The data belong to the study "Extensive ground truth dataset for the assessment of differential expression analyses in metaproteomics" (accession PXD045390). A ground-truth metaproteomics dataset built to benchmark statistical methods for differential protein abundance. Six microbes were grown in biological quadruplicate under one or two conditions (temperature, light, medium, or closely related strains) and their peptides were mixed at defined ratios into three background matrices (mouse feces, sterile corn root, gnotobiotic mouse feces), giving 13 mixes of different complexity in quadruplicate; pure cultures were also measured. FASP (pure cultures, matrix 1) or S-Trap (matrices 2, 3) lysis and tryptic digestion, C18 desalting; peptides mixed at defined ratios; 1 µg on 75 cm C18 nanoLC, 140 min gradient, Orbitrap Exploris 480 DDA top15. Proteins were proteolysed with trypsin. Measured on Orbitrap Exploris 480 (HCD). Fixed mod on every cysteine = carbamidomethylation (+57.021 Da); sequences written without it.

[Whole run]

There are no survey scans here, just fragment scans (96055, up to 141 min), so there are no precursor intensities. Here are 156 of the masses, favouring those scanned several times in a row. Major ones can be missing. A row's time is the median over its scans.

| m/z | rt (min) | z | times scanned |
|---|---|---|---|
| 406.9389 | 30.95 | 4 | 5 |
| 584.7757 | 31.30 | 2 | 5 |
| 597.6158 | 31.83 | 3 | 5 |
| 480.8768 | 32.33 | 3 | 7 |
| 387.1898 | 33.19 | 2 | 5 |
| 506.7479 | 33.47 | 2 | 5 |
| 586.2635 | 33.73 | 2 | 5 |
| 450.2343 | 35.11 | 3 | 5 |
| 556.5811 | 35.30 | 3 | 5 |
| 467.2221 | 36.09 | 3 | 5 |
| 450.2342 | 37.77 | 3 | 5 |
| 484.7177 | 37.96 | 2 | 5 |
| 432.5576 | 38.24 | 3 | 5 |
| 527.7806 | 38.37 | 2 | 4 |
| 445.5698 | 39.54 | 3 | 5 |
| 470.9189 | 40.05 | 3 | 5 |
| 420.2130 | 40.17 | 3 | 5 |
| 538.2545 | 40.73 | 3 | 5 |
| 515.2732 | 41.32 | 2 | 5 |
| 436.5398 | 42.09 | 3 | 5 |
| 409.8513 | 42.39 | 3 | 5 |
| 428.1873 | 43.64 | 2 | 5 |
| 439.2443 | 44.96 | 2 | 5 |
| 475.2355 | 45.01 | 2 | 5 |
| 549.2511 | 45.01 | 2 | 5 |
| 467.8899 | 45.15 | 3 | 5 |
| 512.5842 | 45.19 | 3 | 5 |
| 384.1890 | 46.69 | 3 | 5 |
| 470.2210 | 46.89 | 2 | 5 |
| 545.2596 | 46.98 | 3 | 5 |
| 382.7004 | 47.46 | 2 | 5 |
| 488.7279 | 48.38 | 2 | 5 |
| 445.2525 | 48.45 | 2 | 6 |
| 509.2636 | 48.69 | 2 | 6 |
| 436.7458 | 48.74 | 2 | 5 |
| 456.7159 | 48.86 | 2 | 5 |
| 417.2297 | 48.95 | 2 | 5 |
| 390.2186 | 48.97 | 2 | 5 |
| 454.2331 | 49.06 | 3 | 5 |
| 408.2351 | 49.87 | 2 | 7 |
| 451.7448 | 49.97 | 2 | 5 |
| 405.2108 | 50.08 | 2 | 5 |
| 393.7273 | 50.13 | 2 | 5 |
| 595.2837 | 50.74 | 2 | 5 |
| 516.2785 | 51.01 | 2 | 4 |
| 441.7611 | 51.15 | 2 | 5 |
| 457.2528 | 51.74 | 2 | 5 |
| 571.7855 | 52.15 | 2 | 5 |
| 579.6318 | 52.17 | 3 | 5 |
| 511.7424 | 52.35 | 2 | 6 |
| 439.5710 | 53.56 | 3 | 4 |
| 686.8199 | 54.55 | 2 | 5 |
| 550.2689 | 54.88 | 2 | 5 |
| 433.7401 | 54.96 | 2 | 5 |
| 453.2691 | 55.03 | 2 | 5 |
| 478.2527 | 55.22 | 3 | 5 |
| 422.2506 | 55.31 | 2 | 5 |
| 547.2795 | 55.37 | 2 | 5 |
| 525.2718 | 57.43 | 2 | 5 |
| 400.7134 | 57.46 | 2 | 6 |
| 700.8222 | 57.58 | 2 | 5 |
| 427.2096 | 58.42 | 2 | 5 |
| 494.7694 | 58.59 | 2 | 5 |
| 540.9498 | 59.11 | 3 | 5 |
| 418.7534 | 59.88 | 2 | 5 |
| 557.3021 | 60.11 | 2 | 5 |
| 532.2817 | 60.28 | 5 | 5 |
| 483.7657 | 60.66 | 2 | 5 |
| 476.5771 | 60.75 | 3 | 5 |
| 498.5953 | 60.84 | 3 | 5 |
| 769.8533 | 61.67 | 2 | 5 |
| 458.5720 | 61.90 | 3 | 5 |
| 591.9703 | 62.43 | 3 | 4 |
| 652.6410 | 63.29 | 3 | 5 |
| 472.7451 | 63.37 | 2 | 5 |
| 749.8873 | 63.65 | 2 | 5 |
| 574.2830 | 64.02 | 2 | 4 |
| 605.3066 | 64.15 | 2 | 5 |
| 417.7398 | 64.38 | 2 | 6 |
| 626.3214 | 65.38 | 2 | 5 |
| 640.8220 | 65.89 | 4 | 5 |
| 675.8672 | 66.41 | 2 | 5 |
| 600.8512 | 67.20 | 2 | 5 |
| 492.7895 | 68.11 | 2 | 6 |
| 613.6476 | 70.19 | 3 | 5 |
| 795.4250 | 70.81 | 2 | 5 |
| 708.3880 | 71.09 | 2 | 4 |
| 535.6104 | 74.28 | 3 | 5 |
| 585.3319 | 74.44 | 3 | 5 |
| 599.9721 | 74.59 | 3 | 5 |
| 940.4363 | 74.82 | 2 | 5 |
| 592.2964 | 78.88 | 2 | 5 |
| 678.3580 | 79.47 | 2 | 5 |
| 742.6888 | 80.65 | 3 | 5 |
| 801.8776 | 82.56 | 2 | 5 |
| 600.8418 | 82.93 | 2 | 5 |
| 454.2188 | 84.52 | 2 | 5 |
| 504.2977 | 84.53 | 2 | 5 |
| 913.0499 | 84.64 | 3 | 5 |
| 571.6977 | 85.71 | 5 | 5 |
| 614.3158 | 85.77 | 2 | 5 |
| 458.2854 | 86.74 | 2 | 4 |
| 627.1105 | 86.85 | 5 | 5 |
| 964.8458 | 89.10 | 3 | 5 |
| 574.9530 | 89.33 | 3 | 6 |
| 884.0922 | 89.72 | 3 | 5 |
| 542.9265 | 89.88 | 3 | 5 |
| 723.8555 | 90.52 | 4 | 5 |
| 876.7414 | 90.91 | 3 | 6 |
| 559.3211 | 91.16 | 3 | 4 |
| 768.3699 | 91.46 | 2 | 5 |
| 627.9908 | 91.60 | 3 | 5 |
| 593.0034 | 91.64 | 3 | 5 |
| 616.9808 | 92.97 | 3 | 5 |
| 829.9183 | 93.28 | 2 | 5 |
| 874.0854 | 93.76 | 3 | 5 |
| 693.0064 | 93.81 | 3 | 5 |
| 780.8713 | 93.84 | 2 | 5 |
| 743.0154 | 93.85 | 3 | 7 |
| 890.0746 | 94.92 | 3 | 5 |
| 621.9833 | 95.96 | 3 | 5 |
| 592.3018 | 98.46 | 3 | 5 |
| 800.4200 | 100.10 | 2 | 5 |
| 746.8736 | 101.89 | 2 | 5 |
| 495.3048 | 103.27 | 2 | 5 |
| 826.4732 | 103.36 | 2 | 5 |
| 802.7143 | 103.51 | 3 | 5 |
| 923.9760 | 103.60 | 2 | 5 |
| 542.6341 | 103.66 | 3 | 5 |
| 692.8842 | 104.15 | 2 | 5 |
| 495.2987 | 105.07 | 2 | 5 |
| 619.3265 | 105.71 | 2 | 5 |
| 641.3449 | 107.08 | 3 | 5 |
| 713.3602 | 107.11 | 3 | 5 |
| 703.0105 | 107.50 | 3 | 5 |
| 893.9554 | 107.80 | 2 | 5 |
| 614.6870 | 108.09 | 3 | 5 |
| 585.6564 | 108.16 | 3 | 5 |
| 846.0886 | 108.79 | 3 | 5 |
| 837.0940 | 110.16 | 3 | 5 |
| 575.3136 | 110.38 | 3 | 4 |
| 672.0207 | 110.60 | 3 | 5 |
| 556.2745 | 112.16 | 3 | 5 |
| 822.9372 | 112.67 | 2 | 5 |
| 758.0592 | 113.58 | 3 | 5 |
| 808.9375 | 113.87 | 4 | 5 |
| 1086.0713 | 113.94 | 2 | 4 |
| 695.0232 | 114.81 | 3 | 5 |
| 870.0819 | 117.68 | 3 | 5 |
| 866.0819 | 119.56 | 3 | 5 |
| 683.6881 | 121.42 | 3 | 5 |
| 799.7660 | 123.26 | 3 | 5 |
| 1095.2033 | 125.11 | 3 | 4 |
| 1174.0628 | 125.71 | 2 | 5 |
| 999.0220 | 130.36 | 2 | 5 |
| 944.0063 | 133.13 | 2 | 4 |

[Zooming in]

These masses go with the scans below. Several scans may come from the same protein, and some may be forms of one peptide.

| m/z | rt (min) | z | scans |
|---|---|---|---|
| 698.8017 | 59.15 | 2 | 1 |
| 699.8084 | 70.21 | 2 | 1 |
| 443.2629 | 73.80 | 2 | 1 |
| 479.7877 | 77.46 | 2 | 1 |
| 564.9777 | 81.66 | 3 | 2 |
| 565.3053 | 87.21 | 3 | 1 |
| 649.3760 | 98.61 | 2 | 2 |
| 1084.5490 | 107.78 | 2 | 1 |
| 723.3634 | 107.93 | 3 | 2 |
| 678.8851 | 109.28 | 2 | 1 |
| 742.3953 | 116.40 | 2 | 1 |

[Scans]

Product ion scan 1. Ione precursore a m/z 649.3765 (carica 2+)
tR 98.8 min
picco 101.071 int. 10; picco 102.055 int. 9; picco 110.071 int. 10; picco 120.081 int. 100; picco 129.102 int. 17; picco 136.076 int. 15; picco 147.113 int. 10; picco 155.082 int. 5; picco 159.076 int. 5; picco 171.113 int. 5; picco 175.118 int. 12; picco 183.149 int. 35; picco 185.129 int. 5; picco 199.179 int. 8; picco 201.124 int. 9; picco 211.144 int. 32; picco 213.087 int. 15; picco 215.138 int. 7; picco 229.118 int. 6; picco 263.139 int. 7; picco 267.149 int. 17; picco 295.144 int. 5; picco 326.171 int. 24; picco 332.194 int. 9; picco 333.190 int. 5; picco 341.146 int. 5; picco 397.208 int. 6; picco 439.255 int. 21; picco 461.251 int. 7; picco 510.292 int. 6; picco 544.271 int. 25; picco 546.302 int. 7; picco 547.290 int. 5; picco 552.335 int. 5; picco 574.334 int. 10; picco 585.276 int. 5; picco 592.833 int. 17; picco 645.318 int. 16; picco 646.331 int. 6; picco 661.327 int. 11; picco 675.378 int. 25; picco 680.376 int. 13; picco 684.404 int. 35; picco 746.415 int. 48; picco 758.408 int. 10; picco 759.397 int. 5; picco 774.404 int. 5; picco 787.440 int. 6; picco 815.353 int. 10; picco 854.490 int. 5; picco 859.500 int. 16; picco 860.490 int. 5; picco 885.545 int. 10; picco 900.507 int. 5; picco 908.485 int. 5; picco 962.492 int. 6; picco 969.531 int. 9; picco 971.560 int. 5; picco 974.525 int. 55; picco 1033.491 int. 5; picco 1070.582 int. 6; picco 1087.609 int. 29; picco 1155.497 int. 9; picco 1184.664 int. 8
Shortlist:
- LPIDIATLQTGR, probability 99%
Interpreted peaks: y1 175.118, y3 333.190, y4 461.251, y5 574.334, y6 675.378, y7 746.415, y8 859.500, y9 974.525, y10 1087.609, y11 1184.664, y11++ 592.833, b2 211.144, b4 439.255, b5 552.335, y10-NH3 1070.582, a2 183.149, internal PID 326.171, internal PIDIA 510.292, immonium Q 101.071

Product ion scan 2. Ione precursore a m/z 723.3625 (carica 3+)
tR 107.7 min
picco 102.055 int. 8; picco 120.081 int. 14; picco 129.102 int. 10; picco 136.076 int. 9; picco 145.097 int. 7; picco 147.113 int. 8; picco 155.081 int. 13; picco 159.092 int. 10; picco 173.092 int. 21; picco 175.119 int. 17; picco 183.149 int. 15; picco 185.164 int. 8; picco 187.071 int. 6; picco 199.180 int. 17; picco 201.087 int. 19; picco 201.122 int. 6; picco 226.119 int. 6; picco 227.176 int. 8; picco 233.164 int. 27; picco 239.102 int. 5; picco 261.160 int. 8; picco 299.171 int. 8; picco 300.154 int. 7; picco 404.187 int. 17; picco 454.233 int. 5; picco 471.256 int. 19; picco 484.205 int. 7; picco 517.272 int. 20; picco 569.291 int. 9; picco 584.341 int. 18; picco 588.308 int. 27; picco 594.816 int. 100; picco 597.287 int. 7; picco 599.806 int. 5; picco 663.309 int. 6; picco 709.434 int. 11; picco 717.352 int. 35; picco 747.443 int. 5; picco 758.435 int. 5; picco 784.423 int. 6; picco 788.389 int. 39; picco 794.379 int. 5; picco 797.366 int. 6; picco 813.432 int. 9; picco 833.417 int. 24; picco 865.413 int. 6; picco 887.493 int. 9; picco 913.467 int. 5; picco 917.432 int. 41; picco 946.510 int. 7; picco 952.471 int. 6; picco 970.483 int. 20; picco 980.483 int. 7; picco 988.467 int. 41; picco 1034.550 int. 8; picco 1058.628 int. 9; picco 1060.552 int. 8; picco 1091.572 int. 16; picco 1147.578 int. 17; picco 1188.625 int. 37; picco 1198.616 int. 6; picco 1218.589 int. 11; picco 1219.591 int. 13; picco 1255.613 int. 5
Shortlist:
- TAINAIAEEGPIAEAEALNDR, probability 99%
Interpreted peaks: y1 175.119, y3 404.187, y4 517.272, y5 588.308, y6 717.352, y7 788.389, y8 917.432, y9 988.467, y11++ 599.806, b2 173.092, b5 471.256, b6 584.341, b8 784.423, b9 913.467, b10 970.483, b2-H2O 155.081, b5-NH3 454.233, b10-H2O 952.471, a2 145.097, internal AE 201.087, internal AIN 299.171, immonium E 102.055
Probable co-eluting peptide: DAISNLGLMEEVR, 2+, precursor 723.87. Ions: b2 187.071, b3 300.154, y5 663.309, y7 833.417, y10 1147.578

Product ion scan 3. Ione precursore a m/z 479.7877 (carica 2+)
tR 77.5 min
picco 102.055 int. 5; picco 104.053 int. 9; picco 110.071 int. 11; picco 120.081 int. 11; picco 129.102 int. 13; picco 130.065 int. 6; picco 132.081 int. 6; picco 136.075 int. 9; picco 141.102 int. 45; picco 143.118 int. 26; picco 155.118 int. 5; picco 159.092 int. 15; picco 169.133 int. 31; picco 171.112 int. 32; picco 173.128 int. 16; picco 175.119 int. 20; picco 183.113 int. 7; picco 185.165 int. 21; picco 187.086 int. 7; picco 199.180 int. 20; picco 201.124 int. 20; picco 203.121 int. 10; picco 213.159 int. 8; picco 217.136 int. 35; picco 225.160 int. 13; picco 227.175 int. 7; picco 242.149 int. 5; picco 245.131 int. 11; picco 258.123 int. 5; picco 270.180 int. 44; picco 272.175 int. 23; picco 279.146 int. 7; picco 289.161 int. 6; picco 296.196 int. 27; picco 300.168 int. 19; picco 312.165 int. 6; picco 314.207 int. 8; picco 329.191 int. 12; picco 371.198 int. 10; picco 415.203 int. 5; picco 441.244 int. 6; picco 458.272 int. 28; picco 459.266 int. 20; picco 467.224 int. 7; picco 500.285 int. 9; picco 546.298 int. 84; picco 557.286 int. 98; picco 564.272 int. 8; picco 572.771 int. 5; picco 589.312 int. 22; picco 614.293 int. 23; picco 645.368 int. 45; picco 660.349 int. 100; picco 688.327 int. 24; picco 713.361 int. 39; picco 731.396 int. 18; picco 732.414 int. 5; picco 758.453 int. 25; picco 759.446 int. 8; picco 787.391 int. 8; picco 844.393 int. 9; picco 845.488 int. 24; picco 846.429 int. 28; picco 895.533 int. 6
Shortlist:
- LSLVSGLGGR, probability 99%
Interpreted peaks: y1 175.119, y3 289.161, y5 459.266, y6 546.298, y7 645.368, y8 758.453, y9 845.488, b2 201.124, b3 314.207, b2-H2O 183.113, b3-H2O 296.196, a2 173.128
Probable co-eluting peptide: GLVMPMPGR, 2+, precursor 479.25. Ions: b2 171.112, b3 270.180, y3 329.191, y5 557.286, y6 688.327, y7 787.391

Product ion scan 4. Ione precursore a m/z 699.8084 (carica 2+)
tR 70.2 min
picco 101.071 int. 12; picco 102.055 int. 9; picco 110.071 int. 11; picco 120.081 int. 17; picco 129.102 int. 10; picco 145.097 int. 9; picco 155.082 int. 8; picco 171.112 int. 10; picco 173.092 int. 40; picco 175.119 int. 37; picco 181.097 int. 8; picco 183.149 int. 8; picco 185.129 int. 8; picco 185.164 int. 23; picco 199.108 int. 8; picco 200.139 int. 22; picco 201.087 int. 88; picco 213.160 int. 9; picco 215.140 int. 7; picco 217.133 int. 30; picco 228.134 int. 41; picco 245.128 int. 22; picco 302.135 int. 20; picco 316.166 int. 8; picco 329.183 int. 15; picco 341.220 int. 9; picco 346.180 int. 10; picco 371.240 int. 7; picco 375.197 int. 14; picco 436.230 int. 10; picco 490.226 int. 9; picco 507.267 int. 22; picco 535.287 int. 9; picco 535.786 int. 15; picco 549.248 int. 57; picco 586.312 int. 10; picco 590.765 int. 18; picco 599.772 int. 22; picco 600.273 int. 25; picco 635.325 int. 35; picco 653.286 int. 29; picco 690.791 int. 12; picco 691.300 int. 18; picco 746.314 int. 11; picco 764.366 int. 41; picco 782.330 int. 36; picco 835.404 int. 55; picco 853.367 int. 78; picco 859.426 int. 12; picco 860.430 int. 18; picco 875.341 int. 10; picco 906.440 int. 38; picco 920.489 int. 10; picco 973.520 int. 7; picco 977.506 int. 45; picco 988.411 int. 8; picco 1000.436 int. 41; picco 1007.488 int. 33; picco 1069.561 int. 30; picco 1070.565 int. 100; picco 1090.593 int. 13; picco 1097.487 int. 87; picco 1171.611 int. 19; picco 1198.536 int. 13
Shortlist:
- AETPFAEYDAER, probability 99%
Interpreted peaks: y1 175.119, y3 375.197, y4 490.226, y5 653.286, y6 782.330, y7 853.367, y8 1000.436, y9 1097.487, y9++ 549.248, y10 1198.536, y10++ 599.772, b2 201.087, b3 302.135, y10-H2O++ 590.765, a2 173.092, p-NH3++ 691.300, internal TP-CO 171.112, internal TP-H2O 181.097, internal TP 199.108, internal PF-CO 217.133, internal PF 245.128, internal PFA 316.166, immonium E 102.055, immonium F 120.081, y10++ 13C 600.273

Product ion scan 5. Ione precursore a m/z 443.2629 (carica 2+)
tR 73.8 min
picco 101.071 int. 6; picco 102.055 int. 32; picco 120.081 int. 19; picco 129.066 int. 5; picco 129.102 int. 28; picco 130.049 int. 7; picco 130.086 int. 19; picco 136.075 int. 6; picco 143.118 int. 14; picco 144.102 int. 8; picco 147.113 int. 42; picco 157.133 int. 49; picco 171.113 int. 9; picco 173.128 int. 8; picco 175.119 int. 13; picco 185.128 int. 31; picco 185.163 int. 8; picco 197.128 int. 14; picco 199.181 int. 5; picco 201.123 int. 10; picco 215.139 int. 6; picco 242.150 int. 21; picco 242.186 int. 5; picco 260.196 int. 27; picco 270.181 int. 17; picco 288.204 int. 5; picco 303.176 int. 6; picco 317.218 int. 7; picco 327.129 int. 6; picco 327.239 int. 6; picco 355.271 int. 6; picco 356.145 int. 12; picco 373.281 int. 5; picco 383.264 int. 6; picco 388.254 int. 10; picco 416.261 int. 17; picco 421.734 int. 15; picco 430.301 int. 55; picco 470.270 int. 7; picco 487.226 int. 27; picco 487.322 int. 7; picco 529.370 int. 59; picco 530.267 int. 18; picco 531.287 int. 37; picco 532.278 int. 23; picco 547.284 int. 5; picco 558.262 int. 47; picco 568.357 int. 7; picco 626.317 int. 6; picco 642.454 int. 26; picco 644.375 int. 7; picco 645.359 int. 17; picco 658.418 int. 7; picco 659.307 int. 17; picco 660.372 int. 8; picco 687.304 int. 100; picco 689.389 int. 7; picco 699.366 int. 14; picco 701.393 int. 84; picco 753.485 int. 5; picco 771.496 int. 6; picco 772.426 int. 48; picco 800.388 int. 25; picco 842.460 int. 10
Shortlist:
- LAGLDLAGR, probability 99%
Interpreted peaks: y1 175.119, y3 303.176, y4 416.261, y5 531.287, y6 644.375, y7 701.393, y8 772.426, b2 185.128, b3 242.150, a2 157.133
Probable co-eluting peptide: TRDGGAEIVGLLK, 3+, precursor 443.59. Ions: y1 147.113, y2 260.196, y3 373.281, y4 430.301, b5 487.226, y5 529.370, b6 558.262, y6 642.454, b7 687.304, y7 771.496, b8 800.388

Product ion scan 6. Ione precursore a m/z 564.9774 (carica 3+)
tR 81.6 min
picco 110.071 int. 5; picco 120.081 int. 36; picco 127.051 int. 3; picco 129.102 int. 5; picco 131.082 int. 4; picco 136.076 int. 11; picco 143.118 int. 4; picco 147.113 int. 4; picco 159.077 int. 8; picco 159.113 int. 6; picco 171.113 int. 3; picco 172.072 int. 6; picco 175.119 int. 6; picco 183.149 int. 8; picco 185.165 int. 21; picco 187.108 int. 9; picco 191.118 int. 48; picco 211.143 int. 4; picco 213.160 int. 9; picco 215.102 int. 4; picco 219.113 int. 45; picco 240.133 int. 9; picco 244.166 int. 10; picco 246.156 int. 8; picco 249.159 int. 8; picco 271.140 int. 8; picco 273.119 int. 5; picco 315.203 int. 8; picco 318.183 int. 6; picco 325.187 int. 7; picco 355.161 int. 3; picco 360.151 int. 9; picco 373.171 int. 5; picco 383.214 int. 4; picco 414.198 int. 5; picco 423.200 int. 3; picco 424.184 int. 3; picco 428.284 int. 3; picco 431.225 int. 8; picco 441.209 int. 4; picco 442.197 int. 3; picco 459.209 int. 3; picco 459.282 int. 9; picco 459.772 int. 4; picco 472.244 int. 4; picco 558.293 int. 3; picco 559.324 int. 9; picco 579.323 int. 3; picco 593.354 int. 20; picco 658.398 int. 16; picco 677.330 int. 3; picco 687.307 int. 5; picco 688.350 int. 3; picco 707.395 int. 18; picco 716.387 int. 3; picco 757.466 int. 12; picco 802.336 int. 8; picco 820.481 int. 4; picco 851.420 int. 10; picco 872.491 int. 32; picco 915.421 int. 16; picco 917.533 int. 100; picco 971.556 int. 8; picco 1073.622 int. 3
Shortlist:
- AFVSTNGVPINPLHAR, probability 99%
Interpreted peaks: y1 175.119, y2 246.156, y3 383.214, y5 593.354, y6 707.395, y7 820.481, y8 917.533, y10 1073.622, b2 219.113, b3 318.183, b7 677.330, a2 191.118, internal VS-CO 159.113, internal NG 172.072, internal PI-CO 183.149, internal VS 187.108, internal PI 211.143, internal NGV 271.140, internal TNG 273.119, internal PIN 325.187, internal STNG 360.151, immonium H 110.071, immonium F 120.081
Probable co-eluting peptide: ASVDVVMIAPK, 2+, precursor 565.32. Ions: y1 147.113, b2 159.077, y2 244.166, y3 315.203, b4 373.171, y4 428.284, b5 472.244, y5 559.324, y6 658.398, y7 757.466, y8 872.491, y9 971.556

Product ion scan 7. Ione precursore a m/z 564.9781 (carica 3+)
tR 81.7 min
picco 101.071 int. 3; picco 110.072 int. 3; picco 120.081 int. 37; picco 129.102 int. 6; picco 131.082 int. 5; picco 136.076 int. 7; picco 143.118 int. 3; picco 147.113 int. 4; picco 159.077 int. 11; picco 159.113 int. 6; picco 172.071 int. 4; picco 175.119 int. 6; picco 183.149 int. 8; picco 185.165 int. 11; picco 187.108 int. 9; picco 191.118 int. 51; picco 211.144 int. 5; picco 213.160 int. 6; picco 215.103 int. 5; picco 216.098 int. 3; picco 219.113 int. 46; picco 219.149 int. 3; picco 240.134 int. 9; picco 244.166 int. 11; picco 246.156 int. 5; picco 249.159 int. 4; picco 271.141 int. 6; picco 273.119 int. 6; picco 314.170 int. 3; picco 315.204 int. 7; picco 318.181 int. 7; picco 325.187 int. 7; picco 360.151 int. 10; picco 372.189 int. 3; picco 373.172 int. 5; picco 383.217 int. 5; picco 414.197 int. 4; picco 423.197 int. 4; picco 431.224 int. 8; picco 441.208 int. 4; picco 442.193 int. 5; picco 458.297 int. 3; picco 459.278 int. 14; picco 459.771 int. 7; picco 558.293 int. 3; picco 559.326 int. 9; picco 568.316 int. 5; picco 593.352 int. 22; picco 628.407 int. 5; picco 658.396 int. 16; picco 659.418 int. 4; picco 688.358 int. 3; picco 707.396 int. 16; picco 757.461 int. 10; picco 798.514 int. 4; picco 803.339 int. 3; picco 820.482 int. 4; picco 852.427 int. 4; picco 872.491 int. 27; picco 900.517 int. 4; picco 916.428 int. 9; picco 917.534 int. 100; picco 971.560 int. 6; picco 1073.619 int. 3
Same precursor as scan 6 and at about the same time. The peaks in common include that scan's y1, y2, y3, y5, y6, y7, y8 and y10.
Shortlist:
- AFVSTNGVPINPLHAR, probability 99%
Interpreted peaks: y1 175.119, y2 246.156, y3 383.217, y5 593.352, y6 707.396, y7 820.482, y8 917.534, y10 1073.619, b2 219.113, b3 318.181, a2 191.118, internal VS-CO 159.113, internal NG 172.071, internal PI-CO 183.149, internal VS 187.108, internal PI 211.144, internal TN 216.098, internal NGV 271.141, internal TNG 273.119, internal PIN 325.187, internal STNG 360.151, internal TNGV 372.189, immonium H 110.072, immonium F 120.081
Probable co-eluting peptide: ASVDVVMIAPK, 2+, precursor 565.32. Ions: y1 147.113, b2 159.077, y2 244.166, y3 315.204, b4 373.172, y5 559.326, y6 658.396, y7 757.461, y8 872.491, y9 971.560

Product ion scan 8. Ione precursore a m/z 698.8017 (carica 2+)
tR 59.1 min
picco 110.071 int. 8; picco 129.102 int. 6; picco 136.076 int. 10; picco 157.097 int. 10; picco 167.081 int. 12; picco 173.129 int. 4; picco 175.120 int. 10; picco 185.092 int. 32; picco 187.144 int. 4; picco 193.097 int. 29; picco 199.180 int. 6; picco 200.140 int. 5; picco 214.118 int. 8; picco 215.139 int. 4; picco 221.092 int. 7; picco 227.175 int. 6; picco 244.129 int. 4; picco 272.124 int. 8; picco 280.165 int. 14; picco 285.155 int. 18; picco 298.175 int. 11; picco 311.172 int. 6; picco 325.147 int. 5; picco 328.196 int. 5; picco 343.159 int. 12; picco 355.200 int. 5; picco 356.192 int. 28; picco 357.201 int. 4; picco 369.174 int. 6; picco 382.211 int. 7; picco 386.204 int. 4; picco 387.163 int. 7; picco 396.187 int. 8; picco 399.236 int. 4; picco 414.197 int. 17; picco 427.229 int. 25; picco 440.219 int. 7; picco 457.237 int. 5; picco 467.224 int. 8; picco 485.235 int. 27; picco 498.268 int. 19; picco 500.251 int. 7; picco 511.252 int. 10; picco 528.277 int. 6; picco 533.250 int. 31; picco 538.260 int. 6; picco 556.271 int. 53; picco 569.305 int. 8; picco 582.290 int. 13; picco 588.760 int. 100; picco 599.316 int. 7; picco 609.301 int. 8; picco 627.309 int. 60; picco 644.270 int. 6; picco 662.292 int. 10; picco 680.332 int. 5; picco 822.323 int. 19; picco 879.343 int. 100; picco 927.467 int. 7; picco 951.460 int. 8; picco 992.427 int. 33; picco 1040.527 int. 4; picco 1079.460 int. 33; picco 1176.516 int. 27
Shortlist:
- GYPSIGCEPCTR, probability 99%
Interpreted peaks: y1 175.120, y4 533.250, y5 662.292, y6 822.323, y7 879.343, y8 992.427, y9 1079.460, y10 1176.516, y10++ 588.760, b2 221.092, b4-H2O 387.163, b5-H2O 500.251, a2 193.097, internal PS-CO 157.097, internal PS-H2O 167.081, internal PS 185.092, internal PSI-H2O 280.165, internal PSI 298.175, internal PSIG 355.200, internal PSIGCE 644.270, immonium Y 136.076

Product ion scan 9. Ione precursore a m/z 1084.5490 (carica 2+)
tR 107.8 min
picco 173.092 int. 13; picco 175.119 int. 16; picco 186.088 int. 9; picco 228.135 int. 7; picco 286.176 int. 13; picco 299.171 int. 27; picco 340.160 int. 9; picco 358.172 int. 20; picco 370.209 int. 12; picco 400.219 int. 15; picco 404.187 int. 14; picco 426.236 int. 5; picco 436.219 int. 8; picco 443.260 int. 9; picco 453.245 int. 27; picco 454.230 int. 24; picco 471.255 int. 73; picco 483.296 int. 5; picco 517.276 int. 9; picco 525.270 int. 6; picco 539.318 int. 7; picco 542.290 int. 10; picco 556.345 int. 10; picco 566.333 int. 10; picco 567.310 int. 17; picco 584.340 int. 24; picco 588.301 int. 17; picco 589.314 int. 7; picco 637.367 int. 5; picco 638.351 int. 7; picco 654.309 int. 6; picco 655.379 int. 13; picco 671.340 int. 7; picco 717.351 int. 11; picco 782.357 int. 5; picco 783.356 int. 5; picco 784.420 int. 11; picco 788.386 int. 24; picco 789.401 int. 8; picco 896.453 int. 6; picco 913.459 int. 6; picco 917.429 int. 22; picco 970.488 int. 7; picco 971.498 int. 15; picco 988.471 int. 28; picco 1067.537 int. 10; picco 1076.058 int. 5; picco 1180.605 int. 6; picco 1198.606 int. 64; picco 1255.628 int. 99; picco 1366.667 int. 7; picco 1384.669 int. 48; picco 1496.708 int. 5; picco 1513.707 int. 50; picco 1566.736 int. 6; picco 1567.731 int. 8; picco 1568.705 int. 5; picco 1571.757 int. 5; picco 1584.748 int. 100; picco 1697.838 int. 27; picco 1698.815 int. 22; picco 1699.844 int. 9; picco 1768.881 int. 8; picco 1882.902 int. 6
The same neutral mass as scan 2, in a different charge state and at about the same time. Recurring here: that scan's y1, y3, y4, y5, y6, y7, y8 and y9.
Shortlist:
- TAINAIAEEGPIAEAEALNDR, probability 99%
Interpreted peaks: y1 175.119, y3 404.187, y4 517.276, y5 588.301, y6 717.351, y7 788.386, y8 917.429, y9 988.471, y11 1198.606, y12 1255.628, y13 1384.669, y14 1513.707, y15 1584.748, y16 1697.838, y17 1768.881, y18 1882.902, b2 173.092, b3 286.176, b4 400.219, b5 471.255, b6 584.340, b7 655.379, b8 784.420, b9 913.459, b10 970.488, b11 1067.537, b12 1180.605, y13-H2O 1366.667, y15-H2O 1566.736, y15-NH3 1567.731, b5-H2O 453.245, b5-NH3 454.230, b6-H2O 566.333, b6-NH3 567.310, b7-H2O 637.367, b7-NH3 638.351, a5 443.260, a6 556.345, internal NA 186.088, internal IN 228.135, internal AIN 299.171, internal AINA 370.209

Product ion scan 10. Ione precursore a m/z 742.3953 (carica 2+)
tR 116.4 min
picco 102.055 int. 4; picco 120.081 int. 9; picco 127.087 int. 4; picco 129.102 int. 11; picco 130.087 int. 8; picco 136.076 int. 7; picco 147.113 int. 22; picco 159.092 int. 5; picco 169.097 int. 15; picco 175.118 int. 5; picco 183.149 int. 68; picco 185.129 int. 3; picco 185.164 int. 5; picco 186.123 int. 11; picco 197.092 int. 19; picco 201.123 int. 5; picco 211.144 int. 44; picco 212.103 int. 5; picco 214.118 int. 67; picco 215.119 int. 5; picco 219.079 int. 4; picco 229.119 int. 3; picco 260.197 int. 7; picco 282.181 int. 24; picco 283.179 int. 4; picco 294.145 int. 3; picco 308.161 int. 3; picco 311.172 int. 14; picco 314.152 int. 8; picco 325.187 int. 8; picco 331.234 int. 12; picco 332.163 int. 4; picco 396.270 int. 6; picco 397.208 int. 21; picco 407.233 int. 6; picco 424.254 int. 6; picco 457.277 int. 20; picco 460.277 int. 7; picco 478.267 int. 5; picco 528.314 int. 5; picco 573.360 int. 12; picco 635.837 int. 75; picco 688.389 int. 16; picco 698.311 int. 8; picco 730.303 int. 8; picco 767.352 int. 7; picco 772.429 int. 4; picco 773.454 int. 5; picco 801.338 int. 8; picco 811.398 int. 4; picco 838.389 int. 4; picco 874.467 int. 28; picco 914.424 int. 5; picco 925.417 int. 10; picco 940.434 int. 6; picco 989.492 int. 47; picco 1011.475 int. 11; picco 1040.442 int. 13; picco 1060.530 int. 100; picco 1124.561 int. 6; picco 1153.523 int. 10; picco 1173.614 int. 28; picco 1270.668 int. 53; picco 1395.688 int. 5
Shortlist:
- VNPLADWDLEAIK, probability 65%
- VNPLADWDIEAIK, probability 30%
Interpreted peaks for the leading candidate: y1 147.113, y2 260.197, y3 331.234, y4 460.277, y5 573.360, y6 688.389, y7 874.467, y8 989.492, y9 1060.530, y10 1173.614, y11 1270.668, y11++ 635.837, b2 214.118, b3 311.172, b4 424.254, y1-H2O 129.102, y1-NH3 130.087, b2-NH3 197.092, b3-NH3 294.145, b4-NH3 407.233, b5-NH3 478.267, a2 186.123, a3 283.179, internal PL-CO 183.149, internal LA 185.129, internal DL-CO 201.123, internal PL 211.144, internal NP 212.103, internal DL 229.119, internal PLA 282.181, internal NPL 325.187, internal PLAD 397.208, internal PLADWD 698.311, immonium E 102.055, immonium W 159.092, b2 13C 215.119

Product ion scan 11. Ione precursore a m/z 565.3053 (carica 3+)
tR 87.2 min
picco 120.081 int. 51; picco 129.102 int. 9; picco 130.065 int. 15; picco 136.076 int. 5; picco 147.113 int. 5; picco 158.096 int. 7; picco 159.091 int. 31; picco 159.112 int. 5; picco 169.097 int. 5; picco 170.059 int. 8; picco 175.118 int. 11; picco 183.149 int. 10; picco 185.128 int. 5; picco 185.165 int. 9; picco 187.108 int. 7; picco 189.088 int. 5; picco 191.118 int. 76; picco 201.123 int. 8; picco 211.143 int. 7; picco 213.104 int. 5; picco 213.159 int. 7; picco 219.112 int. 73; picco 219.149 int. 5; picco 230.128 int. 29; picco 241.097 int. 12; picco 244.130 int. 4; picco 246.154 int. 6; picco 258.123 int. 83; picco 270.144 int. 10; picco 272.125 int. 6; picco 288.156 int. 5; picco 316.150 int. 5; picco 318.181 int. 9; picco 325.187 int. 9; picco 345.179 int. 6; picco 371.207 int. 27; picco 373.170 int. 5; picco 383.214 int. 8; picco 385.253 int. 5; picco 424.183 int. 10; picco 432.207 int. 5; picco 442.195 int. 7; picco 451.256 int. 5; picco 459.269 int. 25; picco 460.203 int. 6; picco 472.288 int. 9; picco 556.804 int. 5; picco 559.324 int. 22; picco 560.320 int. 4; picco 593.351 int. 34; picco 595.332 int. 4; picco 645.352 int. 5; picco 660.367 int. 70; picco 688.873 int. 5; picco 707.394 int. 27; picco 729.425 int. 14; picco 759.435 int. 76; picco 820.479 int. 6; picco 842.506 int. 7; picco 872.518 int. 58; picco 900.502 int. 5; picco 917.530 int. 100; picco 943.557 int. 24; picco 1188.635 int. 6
Compared with scan 7, this peptide measures about 0.98 Da heavier. Recurring here: that scan's b3, y1, y2, y3, y5, y6, y7 and y8.
Shortlist:
- AFVSTN[Deamidated]GVPINPLHAR, probability 95%
Interpreted peaks: y1 175.118, y2 246.154, y3 383.214, y5 593.351, y6 707.394, y7 820.479, y8 917.530, y8++ 459.269, y12++ 645.352, y13++ 688.873, b2 219.112, b3 318.181, y8-NH3 900.502, a2 191.118, internal VST-H2O 270.144, internal N[Deamidated]GV 272.125, internal VST 288.156, internal PIN 325.187, internal TN[Deamidated]GV 373.170, immonium F 120.081

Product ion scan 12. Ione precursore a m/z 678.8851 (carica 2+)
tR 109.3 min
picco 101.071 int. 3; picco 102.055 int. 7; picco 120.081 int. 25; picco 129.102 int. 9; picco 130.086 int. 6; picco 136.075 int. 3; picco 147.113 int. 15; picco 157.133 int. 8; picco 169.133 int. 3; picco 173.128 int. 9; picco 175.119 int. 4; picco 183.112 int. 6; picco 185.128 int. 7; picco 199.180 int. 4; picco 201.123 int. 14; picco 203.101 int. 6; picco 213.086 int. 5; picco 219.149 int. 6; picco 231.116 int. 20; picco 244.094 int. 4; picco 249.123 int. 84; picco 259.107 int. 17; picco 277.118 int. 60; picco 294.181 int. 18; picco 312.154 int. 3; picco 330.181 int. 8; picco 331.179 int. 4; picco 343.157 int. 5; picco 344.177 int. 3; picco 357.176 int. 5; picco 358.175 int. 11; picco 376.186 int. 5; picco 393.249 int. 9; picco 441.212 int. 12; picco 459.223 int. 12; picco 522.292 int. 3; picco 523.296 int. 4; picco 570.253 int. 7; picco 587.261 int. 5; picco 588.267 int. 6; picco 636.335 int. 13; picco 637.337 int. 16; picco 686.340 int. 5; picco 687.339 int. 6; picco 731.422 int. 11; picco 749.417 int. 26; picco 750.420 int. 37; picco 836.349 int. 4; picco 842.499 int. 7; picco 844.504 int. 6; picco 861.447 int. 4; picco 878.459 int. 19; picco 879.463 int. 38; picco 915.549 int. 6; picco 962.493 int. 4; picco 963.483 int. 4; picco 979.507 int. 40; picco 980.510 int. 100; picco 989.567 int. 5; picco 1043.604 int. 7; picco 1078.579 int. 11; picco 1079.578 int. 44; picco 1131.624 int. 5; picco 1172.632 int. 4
Shortlist:
- ALEGAAIWVTGLR, probability 90%
Interpreted peaks: y1 175.119, y6 731.422, y7 844.504, y8 915.549, y10 1043.604, y11 1172.632, b2 185.128, a2 157.133, immonium E 102.055
Probable co-eluting peptide: EFVTELNEVFK, 2+, precursor 677.85. Ions: y1 147.113, b2 277.118, y2 294.181, b3 376.186, y3 393.249, y4 522.292, y5 636.335, y6 749.417, y7 878.459, y8 979.507, y9 1078.579

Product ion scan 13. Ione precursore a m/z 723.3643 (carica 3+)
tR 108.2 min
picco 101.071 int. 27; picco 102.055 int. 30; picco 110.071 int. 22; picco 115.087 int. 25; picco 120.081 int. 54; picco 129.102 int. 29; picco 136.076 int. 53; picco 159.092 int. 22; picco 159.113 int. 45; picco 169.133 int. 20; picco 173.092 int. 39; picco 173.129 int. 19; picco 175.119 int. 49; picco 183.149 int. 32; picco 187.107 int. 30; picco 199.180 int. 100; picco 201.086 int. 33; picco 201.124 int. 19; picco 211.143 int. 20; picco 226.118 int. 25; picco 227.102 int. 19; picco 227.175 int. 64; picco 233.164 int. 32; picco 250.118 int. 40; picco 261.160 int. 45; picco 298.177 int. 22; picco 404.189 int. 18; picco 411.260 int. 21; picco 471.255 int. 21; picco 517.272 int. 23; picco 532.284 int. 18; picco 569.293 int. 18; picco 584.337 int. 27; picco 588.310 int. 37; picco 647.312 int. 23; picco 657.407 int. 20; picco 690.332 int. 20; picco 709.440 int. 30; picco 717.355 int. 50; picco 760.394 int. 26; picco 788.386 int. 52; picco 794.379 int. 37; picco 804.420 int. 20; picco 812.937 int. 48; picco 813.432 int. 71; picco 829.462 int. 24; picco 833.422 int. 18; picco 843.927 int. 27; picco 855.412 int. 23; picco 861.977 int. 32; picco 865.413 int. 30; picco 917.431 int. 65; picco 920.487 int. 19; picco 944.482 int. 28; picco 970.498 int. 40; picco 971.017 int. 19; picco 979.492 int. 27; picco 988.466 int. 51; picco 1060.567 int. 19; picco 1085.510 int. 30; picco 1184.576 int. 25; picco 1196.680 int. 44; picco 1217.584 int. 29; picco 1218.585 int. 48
Same precursor as scan 2 and at about the same time. Recurring here: that scan's y1, y3, y4, y5, y6, y7, y8 and y9.
Shortlist:
- TAINAIAEEGPIAEAEALNDR, probability 99%
Interpreted peaks: y1 175.119, y3 404.189, y4 517.272, y5 588.310, y6 717.355, y7 788.386, y8 917.431, y9 988.466, b2 173.092, b5 471.255, b6 584.337, immonium E 102.055

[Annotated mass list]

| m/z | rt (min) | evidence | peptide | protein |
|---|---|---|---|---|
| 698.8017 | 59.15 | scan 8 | GYPSIGCEPCTR | cysH |
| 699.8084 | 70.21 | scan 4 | AETPFAEYDAER | cysH |
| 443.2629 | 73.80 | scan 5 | LAGLDLAGR | cysH |
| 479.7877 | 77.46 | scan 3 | LSLVSGLGGR | cysH |
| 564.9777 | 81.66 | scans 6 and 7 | AFVSTNGVPINPLHAR | cysH |
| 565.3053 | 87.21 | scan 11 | AFVSTN[Deamidated]GVPINPLHAR | cysH |
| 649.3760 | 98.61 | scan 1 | LPIDIATLQTGR | cysH |
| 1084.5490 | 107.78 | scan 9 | TAINAIAEEGPIAEAEALNDR | cysH |
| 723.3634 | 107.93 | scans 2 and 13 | TAINAIAEEGPIAEAEALNDR | cysH |
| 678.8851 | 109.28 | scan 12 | ALEGAAIWVTGLR | cysH |
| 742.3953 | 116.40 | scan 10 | VNPLADWDLEAIK (I or L uncertain) | cysH |

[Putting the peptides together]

- Scans 1, 2, 3, 4, 5, 6, 7, 8, 9, 10, 11, 12 and 13: 9 peptides of Adenosine 5'-phosphosulfate reductase (cysH, Q1MJV2, Rhizobium johnstonii). These scans cover residues 2-41, 64-75, 139-151, 159-170 and 175-215 of its 252 residues.